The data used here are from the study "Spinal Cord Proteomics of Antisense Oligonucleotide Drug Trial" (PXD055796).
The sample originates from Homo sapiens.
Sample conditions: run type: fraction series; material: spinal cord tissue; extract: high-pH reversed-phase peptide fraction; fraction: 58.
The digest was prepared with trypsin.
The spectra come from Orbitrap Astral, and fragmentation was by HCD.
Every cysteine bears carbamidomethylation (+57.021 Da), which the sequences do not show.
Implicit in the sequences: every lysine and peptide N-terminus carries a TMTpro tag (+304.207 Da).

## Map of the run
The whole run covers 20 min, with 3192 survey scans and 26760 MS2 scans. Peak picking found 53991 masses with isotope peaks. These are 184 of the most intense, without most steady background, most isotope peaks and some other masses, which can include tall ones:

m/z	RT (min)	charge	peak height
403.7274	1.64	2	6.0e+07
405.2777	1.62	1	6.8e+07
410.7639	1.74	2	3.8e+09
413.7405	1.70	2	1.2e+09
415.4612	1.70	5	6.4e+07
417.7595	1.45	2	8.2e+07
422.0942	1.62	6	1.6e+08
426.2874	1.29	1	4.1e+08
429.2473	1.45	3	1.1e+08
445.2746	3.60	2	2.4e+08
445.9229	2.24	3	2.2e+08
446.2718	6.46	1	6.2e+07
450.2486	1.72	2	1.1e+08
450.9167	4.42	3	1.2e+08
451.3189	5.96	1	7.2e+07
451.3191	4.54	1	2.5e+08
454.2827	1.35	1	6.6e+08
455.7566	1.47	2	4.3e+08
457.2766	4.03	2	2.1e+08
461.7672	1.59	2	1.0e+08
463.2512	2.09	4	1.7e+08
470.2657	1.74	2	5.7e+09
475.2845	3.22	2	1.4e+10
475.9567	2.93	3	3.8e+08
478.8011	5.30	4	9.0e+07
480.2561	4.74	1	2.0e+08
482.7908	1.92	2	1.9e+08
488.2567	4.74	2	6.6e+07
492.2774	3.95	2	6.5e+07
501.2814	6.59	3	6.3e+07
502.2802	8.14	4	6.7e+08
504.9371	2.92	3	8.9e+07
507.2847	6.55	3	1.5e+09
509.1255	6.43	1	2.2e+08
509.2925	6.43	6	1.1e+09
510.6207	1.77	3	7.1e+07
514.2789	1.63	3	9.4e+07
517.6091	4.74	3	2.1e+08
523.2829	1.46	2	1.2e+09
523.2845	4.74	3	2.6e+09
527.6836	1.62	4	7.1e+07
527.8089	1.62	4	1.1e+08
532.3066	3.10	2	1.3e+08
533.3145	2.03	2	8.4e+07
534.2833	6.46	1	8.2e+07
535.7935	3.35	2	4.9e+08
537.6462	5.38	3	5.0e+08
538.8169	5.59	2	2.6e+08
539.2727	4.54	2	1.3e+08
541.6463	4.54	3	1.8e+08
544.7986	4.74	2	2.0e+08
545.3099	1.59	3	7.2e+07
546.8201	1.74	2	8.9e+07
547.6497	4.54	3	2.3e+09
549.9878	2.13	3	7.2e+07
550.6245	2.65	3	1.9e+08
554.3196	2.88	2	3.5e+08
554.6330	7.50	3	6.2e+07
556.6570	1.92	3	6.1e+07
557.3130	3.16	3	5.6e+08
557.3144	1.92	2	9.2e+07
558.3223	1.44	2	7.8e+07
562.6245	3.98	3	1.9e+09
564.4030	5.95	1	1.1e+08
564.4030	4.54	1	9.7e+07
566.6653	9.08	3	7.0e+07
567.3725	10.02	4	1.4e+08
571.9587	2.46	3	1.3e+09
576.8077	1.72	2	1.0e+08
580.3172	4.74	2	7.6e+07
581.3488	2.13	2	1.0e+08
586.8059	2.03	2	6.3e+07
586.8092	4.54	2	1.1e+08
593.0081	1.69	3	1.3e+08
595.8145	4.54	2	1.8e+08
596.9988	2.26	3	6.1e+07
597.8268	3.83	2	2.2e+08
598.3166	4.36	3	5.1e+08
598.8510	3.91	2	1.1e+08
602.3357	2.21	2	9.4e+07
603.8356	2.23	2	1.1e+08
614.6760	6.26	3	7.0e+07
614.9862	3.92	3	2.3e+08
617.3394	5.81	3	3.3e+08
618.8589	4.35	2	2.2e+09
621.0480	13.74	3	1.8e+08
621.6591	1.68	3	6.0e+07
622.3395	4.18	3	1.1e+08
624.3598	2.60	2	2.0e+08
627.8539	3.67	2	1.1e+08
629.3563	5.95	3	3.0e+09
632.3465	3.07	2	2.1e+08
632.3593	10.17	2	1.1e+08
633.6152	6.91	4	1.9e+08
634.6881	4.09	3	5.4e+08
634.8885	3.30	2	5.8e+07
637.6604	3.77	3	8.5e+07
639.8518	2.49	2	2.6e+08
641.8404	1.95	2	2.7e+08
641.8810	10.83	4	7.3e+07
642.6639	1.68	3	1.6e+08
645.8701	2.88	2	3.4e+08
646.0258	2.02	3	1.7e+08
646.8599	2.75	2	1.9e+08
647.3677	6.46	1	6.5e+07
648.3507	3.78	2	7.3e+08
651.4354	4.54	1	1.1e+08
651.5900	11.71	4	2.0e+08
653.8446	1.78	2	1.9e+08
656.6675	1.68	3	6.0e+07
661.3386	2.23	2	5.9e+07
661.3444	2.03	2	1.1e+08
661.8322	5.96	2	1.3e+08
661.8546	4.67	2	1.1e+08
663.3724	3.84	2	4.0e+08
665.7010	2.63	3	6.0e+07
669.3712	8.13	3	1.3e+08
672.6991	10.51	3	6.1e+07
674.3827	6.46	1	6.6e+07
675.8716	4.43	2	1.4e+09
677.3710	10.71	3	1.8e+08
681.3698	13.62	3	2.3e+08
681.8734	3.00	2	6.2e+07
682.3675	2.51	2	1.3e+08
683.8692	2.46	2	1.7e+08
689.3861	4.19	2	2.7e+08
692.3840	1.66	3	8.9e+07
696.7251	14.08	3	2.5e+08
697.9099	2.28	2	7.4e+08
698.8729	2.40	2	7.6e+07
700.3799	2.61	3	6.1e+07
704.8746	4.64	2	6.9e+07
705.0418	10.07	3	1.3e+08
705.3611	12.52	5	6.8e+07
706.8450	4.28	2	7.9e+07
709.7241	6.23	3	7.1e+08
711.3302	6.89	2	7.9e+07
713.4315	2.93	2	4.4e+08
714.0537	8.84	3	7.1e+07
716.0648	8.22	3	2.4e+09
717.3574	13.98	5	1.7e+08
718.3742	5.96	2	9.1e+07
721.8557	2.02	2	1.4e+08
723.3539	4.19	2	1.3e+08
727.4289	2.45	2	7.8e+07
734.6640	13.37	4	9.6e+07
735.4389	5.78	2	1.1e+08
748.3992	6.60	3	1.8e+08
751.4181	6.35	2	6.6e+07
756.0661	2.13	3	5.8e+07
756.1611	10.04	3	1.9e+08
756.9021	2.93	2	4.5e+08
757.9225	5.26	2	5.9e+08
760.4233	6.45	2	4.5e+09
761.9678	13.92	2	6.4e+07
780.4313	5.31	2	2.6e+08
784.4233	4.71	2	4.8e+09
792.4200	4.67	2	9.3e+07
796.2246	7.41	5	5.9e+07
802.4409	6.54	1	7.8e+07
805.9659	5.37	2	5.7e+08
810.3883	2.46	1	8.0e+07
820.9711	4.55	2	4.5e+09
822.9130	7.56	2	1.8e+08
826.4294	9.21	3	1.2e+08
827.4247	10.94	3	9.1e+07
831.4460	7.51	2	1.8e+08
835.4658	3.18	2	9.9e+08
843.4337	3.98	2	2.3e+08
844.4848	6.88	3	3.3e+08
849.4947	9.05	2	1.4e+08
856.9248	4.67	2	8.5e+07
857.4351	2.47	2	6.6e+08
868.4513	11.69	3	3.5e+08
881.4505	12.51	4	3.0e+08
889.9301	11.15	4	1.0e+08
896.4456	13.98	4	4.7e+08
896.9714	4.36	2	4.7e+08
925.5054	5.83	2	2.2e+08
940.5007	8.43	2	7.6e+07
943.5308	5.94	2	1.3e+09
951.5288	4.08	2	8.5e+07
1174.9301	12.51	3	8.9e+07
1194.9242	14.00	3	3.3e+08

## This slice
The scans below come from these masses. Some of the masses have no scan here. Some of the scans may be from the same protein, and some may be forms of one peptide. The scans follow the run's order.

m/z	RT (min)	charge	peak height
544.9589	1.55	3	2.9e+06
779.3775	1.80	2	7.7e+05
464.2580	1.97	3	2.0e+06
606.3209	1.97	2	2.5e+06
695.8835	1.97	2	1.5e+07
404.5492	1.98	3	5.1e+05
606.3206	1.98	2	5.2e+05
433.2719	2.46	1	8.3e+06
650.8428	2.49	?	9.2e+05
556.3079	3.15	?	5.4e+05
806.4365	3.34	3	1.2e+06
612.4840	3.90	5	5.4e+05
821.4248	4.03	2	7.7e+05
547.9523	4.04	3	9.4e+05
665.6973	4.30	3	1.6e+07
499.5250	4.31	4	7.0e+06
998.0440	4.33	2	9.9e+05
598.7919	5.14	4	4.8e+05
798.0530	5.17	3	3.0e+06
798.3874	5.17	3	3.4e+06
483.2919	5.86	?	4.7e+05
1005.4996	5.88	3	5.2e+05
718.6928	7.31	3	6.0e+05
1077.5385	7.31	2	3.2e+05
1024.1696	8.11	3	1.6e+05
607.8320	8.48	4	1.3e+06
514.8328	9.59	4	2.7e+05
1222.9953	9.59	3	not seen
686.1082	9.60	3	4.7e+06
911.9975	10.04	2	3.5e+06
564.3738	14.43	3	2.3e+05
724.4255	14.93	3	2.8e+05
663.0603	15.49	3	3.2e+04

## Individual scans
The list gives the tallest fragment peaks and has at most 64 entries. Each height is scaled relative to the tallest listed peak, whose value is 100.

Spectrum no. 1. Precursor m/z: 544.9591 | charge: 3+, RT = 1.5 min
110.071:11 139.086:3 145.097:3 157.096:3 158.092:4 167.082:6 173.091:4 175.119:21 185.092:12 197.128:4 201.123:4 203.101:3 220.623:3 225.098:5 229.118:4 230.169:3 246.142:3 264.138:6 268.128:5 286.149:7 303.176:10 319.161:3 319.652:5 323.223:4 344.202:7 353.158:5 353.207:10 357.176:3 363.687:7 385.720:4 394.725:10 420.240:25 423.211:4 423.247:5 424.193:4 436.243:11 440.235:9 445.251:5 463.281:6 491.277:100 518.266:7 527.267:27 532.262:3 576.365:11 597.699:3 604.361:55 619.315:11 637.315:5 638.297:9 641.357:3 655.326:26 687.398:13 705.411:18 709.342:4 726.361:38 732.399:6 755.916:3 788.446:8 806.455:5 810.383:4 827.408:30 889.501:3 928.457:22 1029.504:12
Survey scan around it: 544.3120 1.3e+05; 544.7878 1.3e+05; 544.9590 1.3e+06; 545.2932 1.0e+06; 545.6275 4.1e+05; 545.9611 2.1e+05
Shortlist:
1) DAITTTAQSHQR | 0.99
From: ATP-dependent 6-phosphofructokinase, muscle type (PFKM, P08237) (or a close relative)
Assignments:
491.277 b2
604.361 b3
726.361 y6
827.408 y7
527.267 y4
655.326 y5
420.240 b1
928.457 y8
175.119 y1
705.411 b4
687.398 b4-18
185.092 int(TT-18)
1029.504 y9
576.365 a3
110.071 imm. H
303.176 y2
638.297 y5-17
440.235 y3
788.446 b5-18
286.149 y2-17
363.687 y6^2
264.138 y4^2
463.281 a2
319.652 y5-17^2
353.158 int(QSH)
225.098 int(SH)
637.315 y5-18
806.455 b5
709.342 y6-17
424.193 int(AQSH)
423.211 y3-17
158.092 y1-17
810.383 y7-17
173.091 int(TA)
220.623 y3^2
319.161 y5-18^2
203.101 int(TT)
145.097 int(TA-28)

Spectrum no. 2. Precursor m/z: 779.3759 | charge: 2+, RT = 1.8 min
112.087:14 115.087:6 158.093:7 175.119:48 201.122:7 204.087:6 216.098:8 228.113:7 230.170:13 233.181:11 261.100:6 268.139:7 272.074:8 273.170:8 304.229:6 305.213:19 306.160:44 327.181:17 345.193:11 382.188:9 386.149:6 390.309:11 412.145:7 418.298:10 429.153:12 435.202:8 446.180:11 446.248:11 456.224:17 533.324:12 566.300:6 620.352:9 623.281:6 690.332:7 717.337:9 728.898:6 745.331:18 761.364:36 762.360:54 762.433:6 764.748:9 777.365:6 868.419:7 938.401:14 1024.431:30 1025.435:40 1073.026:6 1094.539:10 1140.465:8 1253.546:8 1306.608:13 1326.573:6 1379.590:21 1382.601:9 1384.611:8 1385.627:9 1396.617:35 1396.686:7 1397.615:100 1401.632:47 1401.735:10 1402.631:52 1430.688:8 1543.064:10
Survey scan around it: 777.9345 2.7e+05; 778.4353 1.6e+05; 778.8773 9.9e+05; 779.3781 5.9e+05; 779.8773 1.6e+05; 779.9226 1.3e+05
Shortlist:
1) IDSCSQVCQR picked at isotope +1 | 0.99
From: Isoform 3 of Microtubule-associated protein 4 (MAP4, P27816-3)
Assignments:
175.119 y1
1025.435 y8 13C
1024.431 y8
305.213 cleaved tag
112.087 imm. R-17
533.324 b2
446.180 y3-17
390.309 a1
1094.539 b7
418.298 b1
620.352 b3
690.332 y5
158.093 y1-17
777.365 y6

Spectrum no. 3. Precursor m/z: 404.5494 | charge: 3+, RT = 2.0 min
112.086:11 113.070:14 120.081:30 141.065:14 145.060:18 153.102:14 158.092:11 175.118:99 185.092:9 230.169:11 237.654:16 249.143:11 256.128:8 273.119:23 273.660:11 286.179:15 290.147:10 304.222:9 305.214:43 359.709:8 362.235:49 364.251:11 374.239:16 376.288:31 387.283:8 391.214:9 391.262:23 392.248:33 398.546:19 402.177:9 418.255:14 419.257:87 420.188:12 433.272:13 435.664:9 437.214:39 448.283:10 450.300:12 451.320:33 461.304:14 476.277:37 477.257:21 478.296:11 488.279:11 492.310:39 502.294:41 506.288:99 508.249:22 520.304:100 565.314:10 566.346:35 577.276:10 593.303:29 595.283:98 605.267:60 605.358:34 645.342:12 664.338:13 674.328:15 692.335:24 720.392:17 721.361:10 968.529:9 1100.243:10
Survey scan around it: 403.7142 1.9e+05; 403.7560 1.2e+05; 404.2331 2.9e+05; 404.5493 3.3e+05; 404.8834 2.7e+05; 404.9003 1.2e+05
Shortlist:
1) GGTPSAFDR | 0.99
From: ATP-dependent 6-phosphofructokinase, muscle type (PFKM, P08237) (or a close relative)
Assignments:
520.304 b3
175.118 y1
595.283 y5
419.257 b2
362.235 b1
305.214 cleaved tag
502.294 b3-18
437.214 y3
492.310 a3
120.081 imm. F
692.335 y6
273.119 y2-17
391.262 a2
508.249 y4
398.546 precursor-18^3
674.328 y6-18
420.188 y3-17
158.092 y1-17
112.086 imm. R-17
577.276 y5-18
290.147 y2
185.092 int(PS)
256.128 int(GTP)

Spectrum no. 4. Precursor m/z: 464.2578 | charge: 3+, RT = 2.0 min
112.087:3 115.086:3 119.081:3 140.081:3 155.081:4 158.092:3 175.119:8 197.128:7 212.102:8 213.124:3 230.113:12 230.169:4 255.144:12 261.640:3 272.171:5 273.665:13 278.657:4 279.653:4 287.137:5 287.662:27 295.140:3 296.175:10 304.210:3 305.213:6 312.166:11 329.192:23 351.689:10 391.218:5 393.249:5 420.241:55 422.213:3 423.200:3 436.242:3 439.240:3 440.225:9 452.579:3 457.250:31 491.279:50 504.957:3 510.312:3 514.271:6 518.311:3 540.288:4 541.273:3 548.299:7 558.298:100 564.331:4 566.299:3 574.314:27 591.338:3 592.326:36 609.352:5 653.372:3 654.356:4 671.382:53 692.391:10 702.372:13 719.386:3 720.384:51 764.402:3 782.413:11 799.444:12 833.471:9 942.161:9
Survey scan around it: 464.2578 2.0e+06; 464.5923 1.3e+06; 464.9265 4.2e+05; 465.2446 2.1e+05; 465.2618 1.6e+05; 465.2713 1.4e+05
Shortlist:
1) DATQITQGPR | 0.99
From: Neural cell adhesion molecule L1 (L1CAM, P32004)
Assignments:
558.298 y5
420.241 b1
671.382 y6
720.384 b4
491.279 b2
592.326 b3
457.250 y4
574.314 b3-18
329.192 y3
702.372 b4-18
230.113 int(TQ)
255.144 y2-17
799.444 y7
312.166 y3-17
782.413 y7-17
692.391 a4
833.471 b5
440.225 y4-17
175.119 y1
212.102 int(TQ-18)
305.213 cleaved tag
287.137 int(TQG)
272.171 y2
391.218 y7-18^2
279.653 y5^2
155.081 int(GP)
654.356 y6-17
564.331 a3
540.288 y5-18
541.273 y5-17
439.240 y4-18
653.372 y6-18
158.092 y1-17
112.087 imm. R-17

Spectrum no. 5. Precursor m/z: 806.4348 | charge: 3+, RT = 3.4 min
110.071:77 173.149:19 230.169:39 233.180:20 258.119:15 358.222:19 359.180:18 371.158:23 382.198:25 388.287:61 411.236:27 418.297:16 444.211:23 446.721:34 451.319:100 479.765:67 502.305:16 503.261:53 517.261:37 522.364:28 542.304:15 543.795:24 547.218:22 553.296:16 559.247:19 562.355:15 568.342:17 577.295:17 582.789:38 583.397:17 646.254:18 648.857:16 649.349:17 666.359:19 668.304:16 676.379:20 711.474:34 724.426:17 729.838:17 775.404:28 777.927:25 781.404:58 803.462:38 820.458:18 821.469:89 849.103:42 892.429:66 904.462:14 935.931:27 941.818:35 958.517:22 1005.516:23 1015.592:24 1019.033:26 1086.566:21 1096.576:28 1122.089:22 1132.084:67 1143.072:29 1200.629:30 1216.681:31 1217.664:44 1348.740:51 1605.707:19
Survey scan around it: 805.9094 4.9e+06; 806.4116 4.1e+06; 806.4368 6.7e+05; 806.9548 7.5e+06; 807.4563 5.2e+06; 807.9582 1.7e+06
Shortlist:
1) QESDQLVLNQHPASDK | 0.99
From: Desmoplakin (DSP, P15924)
Assignments:
451.319 y1
821.469 y5
110.071 imm. H
479.765 y6^2
892.429 b5
1217.664 b8
803.462 y5-18
1200.629 y8
411.236 y5^2
543.795 y7^2
1005.516 b6
371.158 int(PASD)
958.517 y6
1086.566 y7
649.349 b3
724.426 y4

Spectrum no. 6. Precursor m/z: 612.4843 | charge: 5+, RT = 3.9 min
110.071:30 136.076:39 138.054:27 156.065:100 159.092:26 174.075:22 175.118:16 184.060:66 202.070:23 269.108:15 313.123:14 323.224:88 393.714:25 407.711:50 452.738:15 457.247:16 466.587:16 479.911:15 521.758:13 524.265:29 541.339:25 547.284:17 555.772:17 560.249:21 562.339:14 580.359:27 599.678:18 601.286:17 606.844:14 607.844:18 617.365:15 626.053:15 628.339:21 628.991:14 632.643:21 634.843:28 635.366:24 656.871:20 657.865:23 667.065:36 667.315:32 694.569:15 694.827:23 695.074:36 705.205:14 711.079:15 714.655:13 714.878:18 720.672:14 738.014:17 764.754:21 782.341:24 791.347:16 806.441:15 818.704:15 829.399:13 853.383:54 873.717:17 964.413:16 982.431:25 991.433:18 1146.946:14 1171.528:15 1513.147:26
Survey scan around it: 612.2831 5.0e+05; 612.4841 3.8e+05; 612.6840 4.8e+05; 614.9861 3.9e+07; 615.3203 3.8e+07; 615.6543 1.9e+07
Shortlist: unassigned

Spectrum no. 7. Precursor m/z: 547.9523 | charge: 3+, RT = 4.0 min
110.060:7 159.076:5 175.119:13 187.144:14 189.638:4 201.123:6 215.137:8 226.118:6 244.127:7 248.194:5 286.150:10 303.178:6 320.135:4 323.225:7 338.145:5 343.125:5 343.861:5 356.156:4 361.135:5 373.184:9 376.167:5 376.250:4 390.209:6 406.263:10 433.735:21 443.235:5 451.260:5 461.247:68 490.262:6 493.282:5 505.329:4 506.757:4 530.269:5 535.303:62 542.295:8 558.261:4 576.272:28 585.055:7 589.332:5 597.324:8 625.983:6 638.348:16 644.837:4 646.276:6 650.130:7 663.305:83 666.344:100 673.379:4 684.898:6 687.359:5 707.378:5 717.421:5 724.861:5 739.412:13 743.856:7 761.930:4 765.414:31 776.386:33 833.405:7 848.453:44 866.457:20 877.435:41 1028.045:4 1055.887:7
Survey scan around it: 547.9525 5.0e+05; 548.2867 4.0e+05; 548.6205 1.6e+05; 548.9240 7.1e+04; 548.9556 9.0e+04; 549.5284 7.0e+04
Shortlist:
1) TEMVTISDASQR | 0.99
From: Band 4.1-like protein 2 (EPB41L2, O43491)
Assignments:
666.344 b3
663.305 y6
461.247 y4
535.303 b2
848.453 b5-18
877.435 y8
776.386 y7
765.414 b4
576.272 y5
866.457 b5
638.348 a3
187.144 int(TI-28)
175.119 y1
286.150 y2-17
406.263 b1
373.184 y3-17
215.137 int(TI)
390.209 y3
201.123 int(VT)
303.178 y2
646.276 y6-17
159.076 int(AS)
361.135 int(SDAS)
443.235 y4-18
558.261 y5-18

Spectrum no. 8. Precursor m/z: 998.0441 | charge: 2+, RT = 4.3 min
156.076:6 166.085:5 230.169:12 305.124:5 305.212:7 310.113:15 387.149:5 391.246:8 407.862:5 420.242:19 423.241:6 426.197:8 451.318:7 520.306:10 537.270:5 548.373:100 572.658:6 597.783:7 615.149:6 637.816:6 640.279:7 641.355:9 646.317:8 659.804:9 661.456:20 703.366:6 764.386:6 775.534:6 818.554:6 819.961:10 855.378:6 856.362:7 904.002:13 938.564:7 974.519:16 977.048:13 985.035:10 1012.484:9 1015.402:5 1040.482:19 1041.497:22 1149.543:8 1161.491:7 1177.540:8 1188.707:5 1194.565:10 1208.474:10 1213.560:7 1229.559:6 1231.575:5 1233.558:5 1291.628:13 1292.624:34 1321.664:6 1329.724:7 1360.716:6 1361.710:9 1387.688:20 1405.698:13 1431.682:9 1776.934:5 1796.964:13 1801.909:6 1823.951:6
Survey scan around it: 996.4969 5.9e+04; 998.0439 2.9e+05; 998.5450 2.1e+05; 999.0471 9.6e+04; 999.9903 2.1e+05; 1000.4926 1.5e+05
Shortlist:
1) DQTDFEHRIPK picked at isotope +1 | 0.90
From: ATP-dependent 6-phosphofructokinase, muscle type (PFKM, P08237)
Assignments:
548.373 y2
661.456 y3
420.242 b1
1040.482 b6
520.306 a2
1012.484 a6
1177.540 b7
1149.543 a7
305.212 cleaved tag
451.318 y1

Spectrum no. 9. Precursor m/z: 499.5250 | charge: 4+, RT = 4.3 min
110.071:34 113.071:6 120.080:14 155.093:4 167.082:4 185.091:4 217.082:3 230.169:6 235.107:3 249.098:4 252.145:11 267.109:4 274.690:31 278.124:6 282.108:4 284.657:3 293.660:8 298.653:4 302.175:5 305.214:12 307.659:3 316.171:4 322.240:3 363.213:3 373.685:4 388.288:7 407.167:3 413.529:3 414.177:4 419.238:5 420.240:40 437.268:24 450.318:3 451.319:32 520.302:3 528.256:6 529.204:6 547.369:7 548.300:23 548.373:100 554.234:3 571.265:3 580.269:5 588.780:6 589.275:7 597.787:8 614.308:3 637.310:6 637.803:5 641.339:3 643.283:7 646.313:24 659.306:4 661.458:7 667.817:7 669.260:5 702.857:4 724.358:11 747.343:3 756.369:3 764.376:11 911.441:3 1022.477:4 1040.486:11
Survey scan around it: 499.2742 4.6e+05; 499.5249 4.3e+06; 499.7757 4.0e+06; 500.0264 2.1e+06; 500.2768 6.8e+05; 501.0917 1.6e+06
Shortlist:
1) DQTDFEHR[Deamidated]IPK | 0.90
From: ATP-dependent 6-phosphofructokinase, muscle type (PFKM, P08237)
Assignments:
548.373 y2
420.240 b1
110.071 imm. H
451.319 y1
274.690 y2^2
548.300 b2
120.080 imm. F
305.214 cleaved tag
1040.486 b6
764.376 b4
724.358 b9^2
661.458 y3
589.275 b7^2
667.817 b8^2
529.204 int(DFEH)
580.269 b7-18^2
659.306 b8-17^2
414.177 int(FEH)
267.109 int(EH)
1022.477 b6-18
249.098 int(EH-18)
571.265 int(FEHR[Deamidated])
217.082 int(TD)
520.302 a2
911.441 b5
747.343 b4-17

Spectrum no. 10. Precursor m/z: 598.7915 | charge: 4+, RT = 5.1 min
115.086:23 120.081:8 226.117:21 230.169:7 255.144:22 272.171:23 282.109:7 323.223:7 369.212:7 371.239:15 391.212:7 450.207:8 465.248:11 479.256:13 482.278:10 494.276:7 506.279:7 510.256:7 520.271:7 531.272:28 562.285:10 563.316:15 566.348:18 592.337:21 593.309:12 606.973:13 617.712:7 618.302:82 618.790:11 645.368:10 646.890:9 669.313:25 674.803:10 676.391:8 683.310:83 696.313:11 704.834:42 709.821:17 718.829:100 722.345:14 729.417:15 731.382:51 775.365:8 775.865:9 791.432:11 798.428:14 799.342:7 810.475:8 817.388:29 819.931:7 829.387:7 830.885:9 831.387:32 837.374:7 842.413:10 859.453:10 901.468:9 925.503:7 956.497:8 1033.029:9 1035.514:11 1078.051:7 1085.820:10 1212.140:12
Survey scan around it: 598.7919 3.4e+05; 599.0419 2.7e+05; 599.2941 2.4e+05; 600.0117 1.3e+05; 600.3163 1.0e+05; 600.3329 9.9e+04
Shortlist:
1) CQEN[Deamidated]GRWEAPQISCVPR | 0.98
From: Brevican core protein (BCAN, Q96GW7)
Assignments:
718.829 b9^2
683.310 b8^2
618.302 y5
731.382 y6
831.387 b11^2
531.272 y4
272.171 y2
255.144 y2-17
226.117 int(PQ)
709.821 b9-18^2
371.239 y3
722.345 b3
593.309 b2
618.790 b7^2
465.248 b1
674.803 b8-17^2
842.413 y7-17
859.453 y7
956.497 y8
837.374 b4

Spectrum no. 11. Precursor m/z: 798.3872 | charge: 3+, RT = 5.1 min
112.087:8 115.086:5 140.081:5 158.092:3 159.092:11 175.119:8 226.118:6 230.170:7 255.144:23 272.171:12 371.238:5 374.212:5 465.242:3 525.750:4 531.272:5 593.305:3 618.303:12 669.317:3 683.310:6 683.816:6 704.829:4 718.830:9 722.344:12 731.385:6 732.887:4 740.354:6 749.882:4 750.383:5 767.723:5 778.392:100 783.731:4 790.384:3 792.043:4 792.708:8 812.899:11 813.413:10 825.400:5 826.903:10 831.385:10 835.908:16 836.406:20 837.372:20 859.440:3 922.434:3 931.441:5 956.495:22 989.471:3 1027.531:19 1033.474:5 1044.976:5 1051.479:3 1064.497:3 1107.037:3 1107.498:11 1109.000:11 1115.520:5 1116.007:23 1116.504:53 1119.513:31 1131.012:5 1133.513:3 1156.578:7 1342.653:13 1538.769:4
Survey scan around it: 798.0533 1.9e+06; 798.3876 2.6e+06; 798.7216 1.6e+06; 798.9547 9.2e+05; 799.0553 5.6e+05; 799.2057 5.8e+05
Shortlist:
1) CQEN[Deamidated]GRWEAPQISCVPR picked at isotope +1 | 0.90
From: Brevican core protein (BCAN, Q96GW7)
Assignments:
778.392 y13^2
255.144 y2-17
956.495 y8
836.406 y14^2 13C
837.372 b4
1027.531 y9
835.908 y14^2
1342.653 y11
272.171 y2
722.344 b3
618.303 y5
159.092 imm. W
831.385 b11^2
826.903 y14-18^2
718.830 b9^2
175.119 y1
112.087 imm. R-17
1156.578 y10
226.118 int(PQ)
683.816 b8^2 13C
731.385 y6
683.310 b8^2
931.441 b13^2
1033.474 b6-17
531.272 y4
750.383 y12^2 13C
371.238 y3
749.882 y12^2
525.750 b6^2
792.043 precursor-18^3
859.440 y7
465.242 b1
158.092 y1-17
593.305 b2
922.434 b13-18^2

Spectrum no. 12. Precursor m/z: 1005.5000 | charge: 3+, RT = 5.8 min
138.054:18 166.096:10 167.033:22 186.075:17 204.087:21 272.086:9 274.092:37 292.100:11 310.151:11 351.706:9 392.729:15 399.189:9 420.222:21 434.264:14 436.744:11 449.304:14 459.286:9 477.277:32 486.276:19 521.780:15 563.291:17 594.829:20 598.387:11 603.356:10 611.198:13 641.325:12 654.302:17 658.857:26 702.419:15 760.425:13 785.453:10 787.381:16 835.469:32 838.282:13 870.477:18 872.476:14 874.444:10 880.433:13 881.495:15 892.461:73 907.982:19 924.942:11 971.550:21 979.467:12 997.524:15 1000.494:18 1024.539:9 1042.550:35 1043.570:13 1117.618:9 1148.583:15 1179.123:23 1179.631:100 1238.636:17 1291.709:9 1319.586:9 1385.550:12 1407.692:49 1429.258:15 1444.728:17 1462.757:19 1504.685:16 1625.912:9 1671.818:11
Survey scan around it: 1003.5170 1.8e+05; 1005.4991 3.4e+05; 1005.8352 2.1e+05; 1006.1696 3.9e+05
Shortlist: no confident match

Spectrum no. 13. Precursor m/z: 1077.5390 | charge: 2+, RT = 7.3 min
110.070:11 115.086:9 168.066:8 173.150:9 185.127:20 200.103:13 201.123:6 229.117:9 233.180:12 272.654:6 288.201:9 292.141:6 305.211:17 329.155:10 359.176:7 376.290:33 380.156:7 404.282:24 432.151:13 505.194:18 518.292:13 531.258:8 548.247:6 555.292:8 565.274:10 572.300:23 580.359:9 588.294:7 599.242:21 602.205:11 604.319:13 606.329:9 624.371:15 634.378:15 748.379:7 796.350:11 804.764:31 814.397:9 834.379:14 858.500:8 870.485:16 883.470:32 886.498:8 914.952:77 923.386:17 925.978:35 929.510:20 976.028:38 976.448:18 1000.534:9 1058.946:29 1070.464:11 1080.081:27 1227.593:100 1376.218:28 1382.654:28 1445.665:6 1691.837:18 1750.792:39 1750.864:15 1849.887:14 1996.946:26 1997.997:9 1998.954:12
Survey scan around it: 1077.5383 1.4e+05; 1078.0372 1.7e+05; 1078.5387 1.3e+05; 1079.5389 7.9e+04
Shortlist:
1) VGYYVNNEYTETELR | 0.90
From: Histone chaperone ASF1A (ASF1A, Q9Y294)
Assignments:
1750.792 y14
376.290 a1
404.282 b1
305.211 cleaved tag
624.371 b3
518.292 y4
288.201 y2
1000.534 b6
886.498 b5
858.500 a5
748.379 y6

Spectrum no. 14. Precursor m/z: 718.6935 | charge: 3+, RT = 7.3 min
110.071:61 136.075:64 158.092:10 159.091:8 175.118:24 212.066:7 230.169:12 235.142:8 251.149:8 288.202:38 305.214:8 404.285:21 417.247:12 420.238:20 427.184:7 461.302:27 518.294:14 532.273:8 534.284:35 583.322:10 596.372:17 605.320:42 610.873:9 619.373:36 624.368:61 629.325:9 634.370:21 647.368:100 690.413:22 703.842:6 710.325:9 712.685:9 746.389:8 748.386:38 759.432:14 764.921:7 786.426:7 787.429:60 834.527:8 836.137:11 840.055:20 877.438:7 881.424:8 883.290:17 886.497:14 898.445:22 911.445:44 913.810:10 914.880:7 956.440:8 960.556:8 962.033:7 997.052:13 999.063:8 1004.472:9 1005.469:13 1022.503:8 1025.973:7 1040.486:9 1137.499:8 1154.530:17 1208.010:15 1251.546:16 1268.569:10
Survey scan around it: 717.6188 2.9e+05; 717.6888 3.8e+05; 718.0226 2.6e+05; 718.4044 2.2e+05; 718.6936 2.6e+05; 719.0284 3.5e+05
Same neutral mass as scan 13, in a different charge state and at about the same time. Shared peaks include scan 13's b1, b3, b5, y2, y4 and y6.
Shortlist:
1) VGYYVNNEYTETELR | 0.99
From: Histone chaperone ASF1A (ASF1A, Q9Y294)
Assignments:
136.075 imm. Y
624.368 b3
787.429 b4
911.445 y7
288.202 y2
748.386 y6
461.302 b2
175.118 y1
404.285 b1
596.372 a3
1154.530 y9
1251.546 y10-17
759.432 a4
518.294 y4
886.497 b5
417.247 y3
158.092 y1-17
1268.569 y10
1040.486 y8
712.685 precursor-18^3
629.325 y5-18
1137.499 y9-17
305.214 cleaved tag

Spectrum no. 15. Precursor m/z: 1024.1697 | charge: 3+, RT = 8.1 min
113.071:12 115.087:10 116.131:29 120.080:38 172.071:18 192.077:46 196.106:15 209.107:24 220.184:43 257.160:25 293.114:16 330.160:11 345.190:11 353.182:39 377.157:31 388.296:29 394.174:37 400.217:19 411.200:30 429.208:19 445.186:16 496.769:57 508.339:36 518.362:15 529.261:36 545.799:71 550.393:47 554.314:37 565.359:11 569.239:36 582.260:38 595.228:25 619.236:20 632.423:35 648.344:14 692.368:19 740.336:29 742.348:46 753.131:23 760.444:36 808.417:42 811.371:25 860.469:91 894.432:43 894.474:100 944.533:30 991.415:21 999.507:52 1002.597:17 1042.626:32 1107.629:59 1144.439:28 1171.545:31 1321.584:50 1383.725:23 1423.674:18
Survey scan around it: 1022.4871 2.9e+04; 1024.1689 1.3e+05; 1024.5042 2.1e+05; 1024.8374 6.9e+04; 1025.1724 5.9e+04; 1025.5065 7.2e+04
Shortlist: no peptide assigned

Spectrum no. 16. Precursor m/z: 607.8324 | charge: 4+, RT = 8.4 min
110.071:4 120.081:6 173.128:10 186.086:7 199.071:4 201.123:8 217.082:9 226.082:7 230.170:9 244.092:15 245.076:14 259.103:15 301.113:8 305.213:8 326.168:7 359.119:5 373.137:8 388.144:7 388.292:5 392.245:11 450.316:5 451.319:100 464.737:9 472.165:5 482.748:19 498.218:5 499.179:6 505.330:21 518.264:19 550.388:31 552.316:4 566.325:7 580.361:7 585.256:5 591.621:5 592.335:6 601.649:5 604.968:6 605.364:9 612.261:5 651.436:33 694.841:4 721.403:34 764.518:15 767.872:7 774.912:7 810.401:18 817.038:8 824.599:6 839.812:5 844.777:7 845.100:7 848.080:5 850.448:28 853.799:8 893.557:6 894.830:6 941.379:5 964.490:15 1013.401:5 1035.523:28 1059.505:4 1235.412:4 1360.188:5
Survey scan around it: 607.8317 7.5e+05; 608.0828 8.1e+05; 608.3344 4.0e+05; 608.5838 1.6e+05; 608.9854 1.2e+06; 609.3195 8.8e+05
Shortlist:
1) SLTDENALSGNEELTVK | 0.99
From: Endoplasmin (HSP90B1, P14625)
Assignments:
451.319 y1
721.403 b4
651.436 y3
550.388 y2
850.448 b5
1035.523 b7
505.330 b2
259.103 int(SGN)
764.518 y4
964.490 b6
244.092 int(EN)
245.076 int(DE)
392.245 b1
173.128 int(LS-28)
217.082 int(TD)
301.113 int(GNE)
305.213 cleaved tag
201.123 int(LS)
373.137 int(NEE)
388.144 int(SGNE)
186.086 int(NA)
226.082 int(EN-18)
893.557 y5
359.119 int(DEN)
199.071 int(TD-18)

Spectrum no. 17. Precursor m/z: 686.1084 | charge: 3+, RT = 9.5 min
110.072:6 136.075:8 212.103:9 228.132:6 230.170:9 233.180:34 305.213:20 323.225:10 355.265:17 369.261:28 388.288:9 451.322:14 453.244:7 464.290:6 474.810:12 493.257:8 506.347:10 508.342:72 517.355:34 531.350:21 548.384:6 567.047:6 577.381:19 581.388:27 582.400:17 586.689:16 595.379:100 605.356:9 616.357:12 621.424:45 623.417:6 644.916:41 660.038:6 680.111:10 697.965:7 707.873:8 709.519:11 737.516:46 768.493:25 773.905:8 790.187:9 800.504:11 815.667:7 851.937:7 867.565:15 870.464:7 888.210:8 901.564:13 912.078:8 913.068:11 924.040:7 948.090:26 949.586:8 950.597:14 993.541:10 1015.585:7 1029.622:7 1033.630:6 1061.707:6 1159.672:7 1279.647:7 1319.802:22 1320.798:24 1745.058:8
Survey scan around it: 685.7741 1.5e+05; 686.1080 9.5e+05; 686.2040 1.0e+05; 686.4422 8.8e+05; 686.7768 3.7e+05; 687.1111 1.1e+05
Shortlist:
1) KPNLQVFLGK | 0.99
From: Kallikrein-6 (KLK6, Q92876)
Assignments:
595.379 b5^2
508.342 y2
737.516 b1
621.424 y3
644.916 b6^2
369.261 b1^2
768.493 y4
1320.798 y9 13C
1319.802 y9
531.350 b4^2
305.213 cleaved tag
867.565 y5
451.322 y1
474.810 b3^2
709.519 a1
680.111 precursor-18^3
212.103 int(PN)
453.244 int(PNLQ)
1061.707 b4
228.132 int(NL)

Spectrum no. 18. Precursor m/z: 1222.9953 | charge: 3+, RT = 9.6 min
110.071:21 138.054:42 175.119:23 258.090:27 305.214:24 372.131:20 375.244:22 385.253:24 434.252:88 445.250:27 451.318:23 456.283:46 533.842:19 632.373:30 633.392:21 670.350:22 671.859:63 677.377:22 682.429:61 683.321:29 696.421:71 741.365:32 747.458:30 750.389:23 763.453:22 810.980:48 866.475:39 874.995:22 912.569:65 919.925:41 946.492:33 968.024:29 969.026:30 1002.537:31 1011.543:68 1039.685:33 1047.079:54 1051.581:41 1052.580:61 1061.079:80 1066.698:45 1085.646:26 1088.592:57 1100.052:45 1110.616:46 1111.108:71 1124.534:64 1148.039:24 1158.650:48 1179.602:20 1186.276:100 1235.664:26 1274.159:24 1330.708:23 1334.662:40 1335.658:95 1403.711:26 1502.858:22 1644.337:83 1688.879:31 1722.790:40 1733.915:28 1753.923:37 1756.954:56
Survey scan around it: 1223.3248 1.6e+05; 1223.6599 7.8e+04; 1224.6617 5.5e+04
Shortlist:
1) ETVKPVEVEEGESVVLPCNPPPSAEPLR | 0.90
From: Neural cell adhesion molecule L1 (L1CAM, P32004)
Assignments:
434.252 b1
1061.079 b14^2
1111.108 b15^2 13C
696.421 b7^2
1011.543 b13^2
1052.580 b14-17^2
1158.650 b16-17^2
1110.616 b15^2
1334.662 y12
866.475 y8
946.492 y9-17
1002.537 b13-18^2
968.024 b12^2
683.321 int(PVEVEE)
305.214 cleaved tag
385.253 y3
175.119 y1
874.995 b10^2
372.131 int(PCN)
533.842 b4^2

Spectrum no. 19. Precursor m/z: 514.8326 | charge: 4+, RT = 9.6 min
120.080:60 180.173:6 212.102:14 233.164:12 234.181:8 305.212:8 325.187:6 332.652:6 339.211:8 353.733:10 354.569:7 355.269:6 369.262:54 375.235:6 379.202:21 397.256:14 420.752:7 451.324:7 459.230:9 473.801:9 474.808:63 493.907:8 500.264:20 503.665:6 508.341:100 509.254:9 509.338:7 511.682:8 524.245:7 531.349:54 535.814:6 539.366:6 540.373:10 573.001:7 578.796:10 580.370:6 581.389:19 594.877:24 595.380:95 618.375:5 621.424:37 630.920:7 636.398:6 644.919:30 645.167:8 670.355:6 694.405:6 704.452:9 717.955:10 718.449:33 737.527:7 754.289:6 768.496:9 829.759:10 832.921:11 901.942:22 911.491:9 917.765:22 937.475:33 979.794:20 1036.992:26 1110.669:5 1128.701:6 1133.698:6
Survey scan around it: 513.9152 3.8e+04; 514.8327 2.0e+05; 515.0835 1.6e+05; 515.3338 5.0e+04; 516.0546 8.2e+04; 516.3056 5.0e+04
The same neutral mass as scan 17, in a different charge state and at about the same time. Recurring here: that scan's b3^2, b4^2, b5^2, b6^2, y1, y2, y3 and y4.
Shortlist:
1) KPNLQVFLGK | 0.99
From: Kallikrein-6 (KLK6, Q92876)
Assignments:
508.341 y2
595.380 b5^2
474.808 b3^2
120.080 imm. F
531.349 b4^2
369.262 b1^2
621.424 y3
718.449 b7^2
644.919 b6^2
212.102 int(PN)
768.496 y4
305.212 cleaved tag
737.527 b1
451.324 y1
636.398 b6-17^2
325.187 int(PNL)

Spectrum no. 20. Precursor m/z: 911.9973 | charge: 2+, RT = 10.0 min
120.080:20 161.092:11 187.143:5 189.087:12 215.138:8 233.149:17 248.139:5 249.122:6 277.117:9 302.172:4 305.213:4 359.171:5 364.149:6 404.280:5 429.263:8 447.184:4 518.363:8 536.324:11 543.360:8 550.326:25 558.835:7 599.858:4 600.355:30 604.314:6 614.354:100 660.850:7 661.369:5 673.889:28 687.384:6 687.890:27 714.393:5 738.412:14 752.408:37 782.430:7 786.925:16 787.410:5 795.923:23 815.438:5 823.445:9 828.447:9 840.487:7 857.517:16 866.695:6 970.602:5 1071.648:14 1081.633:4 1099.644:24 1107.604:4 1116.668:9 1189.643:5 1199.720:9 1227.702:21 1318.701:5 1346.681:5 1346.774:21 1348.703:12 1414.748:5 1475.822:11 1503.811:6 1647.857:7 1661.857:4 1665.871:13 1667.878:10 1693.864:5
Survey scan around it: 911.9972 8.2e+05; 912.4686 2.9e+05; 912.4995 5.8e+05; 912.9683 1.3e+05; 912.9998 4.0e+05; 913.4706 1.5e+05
Shortlist:
1) VRPAELEQFESTI | 0.99
From: Band 4.1-like protein 2 (EPB41L2, O43491)
Assignments:
614.354 b8^2
752.408 b10^2
687.890 b9^2
550.326 b7^2
1099.644 b7
795.923 b11^2
1227.702 b8
120.080 imm. F
233.149 y2
857.517 b5
786.925 b11-18^2
1071.648 a7
189.087 int(ST)
1475.822 a10
161.092 int(ST-28)
277.117 int(FE)
543.360 b2-17
215.138 y2-18
840.487 b5-17
249.122 int(FE-28)
364.149 int(FES)
1503.811 b10
404.280 b1
787.410 b11-17^2
970.602 b6
305.213 cleaved tag
1081.633 b7-18
302.172 y3-18

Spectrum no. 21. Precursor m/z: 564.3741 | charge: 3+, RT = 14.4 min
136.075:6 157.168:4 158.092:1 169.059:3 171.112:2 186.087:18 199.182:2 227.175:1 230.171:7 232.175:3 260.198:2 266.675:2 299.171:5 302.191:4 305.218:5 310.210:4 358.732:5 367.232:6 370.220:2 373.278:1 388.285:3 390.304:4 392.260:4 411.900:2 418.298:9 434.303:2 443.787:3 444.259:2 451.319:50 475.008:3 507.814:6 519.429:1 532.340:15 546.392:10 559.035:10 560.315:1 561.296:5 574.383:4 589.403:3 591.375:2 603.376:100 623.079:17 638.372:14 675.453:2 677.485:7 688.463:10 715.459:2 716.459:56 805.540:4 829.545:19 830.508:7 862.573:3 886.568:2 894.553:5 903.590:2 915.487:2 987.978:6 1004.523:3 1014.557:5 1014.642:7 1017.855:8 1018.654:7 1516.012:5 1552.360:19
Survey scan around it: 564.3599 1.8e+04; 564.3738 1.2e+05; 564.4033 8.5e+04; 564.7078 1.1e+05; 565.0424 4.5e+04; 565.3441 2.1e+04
Shortlist:
1) LNAILGQIIK | 0.99
From: Glutamate receptor 1 (GRIA1, P42261)
Assignments:
603.376 b3
716.459 b4
451.319 y1
829.545 b5
186.087 int(NA)
532.340 b2
688.463 a4
546.392 y2-18
418.298 b1
677.485 y3
299.171 int(NAI)
805.540 y4
390.304 a1
862.573 y5
886.568 b6
171.112 int(LG)
199.182 int(IL-28)
227.175 int(IL)
158.092 int(NA-28)

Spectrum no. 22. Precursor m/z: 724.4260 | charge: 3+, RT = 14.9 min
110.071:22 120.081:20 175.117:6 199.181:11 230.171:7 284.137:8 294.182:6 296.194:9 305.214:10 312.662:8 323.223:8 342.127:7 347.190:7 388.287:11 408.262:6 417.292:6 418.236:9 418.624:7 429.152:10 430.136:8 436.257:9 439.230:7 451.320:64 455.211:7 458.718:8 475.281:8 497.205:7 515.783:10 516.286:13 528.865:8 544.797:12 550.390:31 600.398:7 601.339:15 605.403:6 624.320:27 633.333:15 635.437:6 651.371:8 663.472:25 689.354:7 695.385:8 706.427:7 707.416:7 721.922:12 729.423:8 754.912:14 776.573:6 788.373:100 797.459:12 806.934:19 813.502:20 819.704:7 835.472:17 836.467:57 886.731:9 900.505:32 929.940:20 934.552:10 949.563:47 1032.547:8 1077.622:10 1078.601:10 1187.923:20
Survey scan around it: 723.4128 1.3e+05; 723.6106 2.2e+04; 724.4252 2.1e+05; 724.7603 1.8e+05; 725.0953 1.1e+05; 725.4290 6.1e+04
Shortlist:
1) MMGVLLQCSAILVK | 0.99
From: Glutamate decarboxylase 1 (GAD1, Q99259)
Assignments:
451.320 y1
836.467 b5
949.563 b6
550.390 y2
624.320 b3
663.472 y3
305.214 cleaved tag
1077.622 b7
436.257 b1
408.262 a1

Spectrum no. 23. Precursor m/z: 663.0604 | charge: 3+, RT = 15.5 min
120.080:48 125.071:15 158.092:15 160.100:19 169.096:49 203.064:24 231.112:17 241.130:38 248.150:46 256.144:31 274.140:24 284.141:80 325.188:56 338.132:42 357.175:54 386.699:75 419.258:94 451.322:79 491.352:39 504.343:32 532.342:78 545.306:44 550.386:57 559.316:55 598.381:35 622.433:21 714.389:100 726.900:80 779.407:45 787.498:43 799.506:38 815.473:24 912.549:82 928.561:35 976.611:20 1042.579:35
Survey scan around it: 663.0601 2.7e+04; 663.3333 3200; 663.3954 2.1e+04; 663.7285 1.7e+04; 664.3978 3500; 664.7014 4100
Shortlist:
1) NLPWLFTFNVK | 0.95
From: Band 4.1-like protein 2 (EPB41L2, O43491)
Assignments:
419.258 b1
912.549 y5
451.322 y1
532.342 b2
550.386 y2
120.080 imm. F
1042.579 y6-17
928.561 b5
504.343 a2
815.473 b4

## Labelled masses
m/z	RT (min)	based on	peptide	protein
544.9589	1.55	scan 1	DAITTTAQSHQR	PFKM (or a close relative)
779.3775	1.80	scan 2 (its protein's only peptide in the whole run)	IDSCSQVCQR picked at isotope +1	MAP4 (rests on one peptide)
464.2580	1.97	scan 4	DATQITQGPR	L1CAM
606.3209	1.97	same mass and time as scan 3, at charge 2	GGTPSAFDR	PFKM (or a close relative)
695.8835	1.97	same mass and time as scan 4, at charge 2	DATQITQGPR	L1CAM
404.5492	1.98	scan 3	GGTPSAFDR	PFKM (or a close relative)
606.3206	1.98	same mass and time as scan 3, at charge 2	GGTPSAFDR	PFKM (or a close relative)
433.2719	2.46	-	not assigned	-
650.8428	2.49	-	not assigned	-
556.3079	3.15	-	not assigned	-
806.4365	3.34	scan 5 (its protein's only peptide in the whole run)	QESDQLVLNQHPASDK	DSP (rests on one peptide)
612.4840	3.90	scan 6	not assigned	-
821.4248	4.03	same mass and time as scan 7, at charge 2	TEMVTISDASQR	EPB41L2
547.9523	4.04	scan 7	TEMVTISDASQR	EPB41L2
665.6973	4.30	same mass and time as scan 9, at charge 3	DQTDFEHR[Deamidated]IPK	PFKM
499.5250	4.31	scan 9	DQTDFEHR[Deamidated]IPK	PFKM
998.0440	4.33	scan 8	DQTDFEHRIPK picked at isotope +1	PFKM
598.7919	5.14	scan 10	CQEN[Deamidated]GRWEAPQISCVPR	BCAN
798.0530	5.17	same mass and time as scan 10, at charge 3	CQEN[Deamidated]GRWEAPQISCVPR	BCAN
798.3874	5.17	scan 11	CQEN[Deamidated]GRWEAPQISCVPR picked at isotope +1	BCAN
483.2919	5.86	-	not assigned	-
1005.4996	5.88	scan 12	not assigned	-
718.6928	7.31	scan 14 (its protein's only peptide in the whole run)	VGYYVNNEYTETELR	ASF1A (rests on one peptide)
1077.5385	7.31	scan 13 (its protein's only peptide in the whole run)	VGYYVNNEYTETELR	ASF1A (rests on one peptide)
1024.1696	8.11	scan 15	not assigned	-
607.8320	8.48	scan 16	SLTDENALSGNEELTVK	HSP90B1
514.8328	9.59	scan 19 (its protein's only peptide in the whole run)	KPNLQVFLGK	KLK6 (rests on one peptide)
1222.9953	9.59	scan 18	ETVKPVEVEEGESVVLPCNPPPSAEPLR	L1CAM
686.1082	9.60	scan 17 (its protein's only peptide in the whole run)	KPNLQVFLGK	KLK6 (rests on one peptide)
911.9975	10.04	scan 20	VRPAELEQFESTI	EPB41L2
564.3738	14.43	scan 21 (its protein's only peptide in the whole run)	LNAILGQIIK	GRIA1 (rests on one peptide)
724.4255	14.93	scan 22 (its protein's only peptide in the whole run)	MMGVLLQCSAILVK	GAD1 (rests on one peptide)
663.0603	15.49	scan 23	NLPWLFTFNVK	EPB41L2

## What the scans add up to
- Scans 1, 3, 8 and 9: 3 peptides of ATP-dependent 6-phosphofructokinase, muscle type (PFKM, P08237). These scans cover residues 190-201, 302-310 and 728-738 of its 780 residues. 2 of the peptides could also come from a close relative.
- Scans 4 and 18: 2 peptides of Neural cell adhesion molecule L1 (L1CAM, P32004). These scans cover residues 141-168 and 516-525 of its 1257 residues.
- Scans 7, 20 and 23: 3 peptides of Band 4.1-like protein 2 (EPB41L2, O43491). These scans cover residues 285-295, 459-471 and 875-886 of its 1005 residues.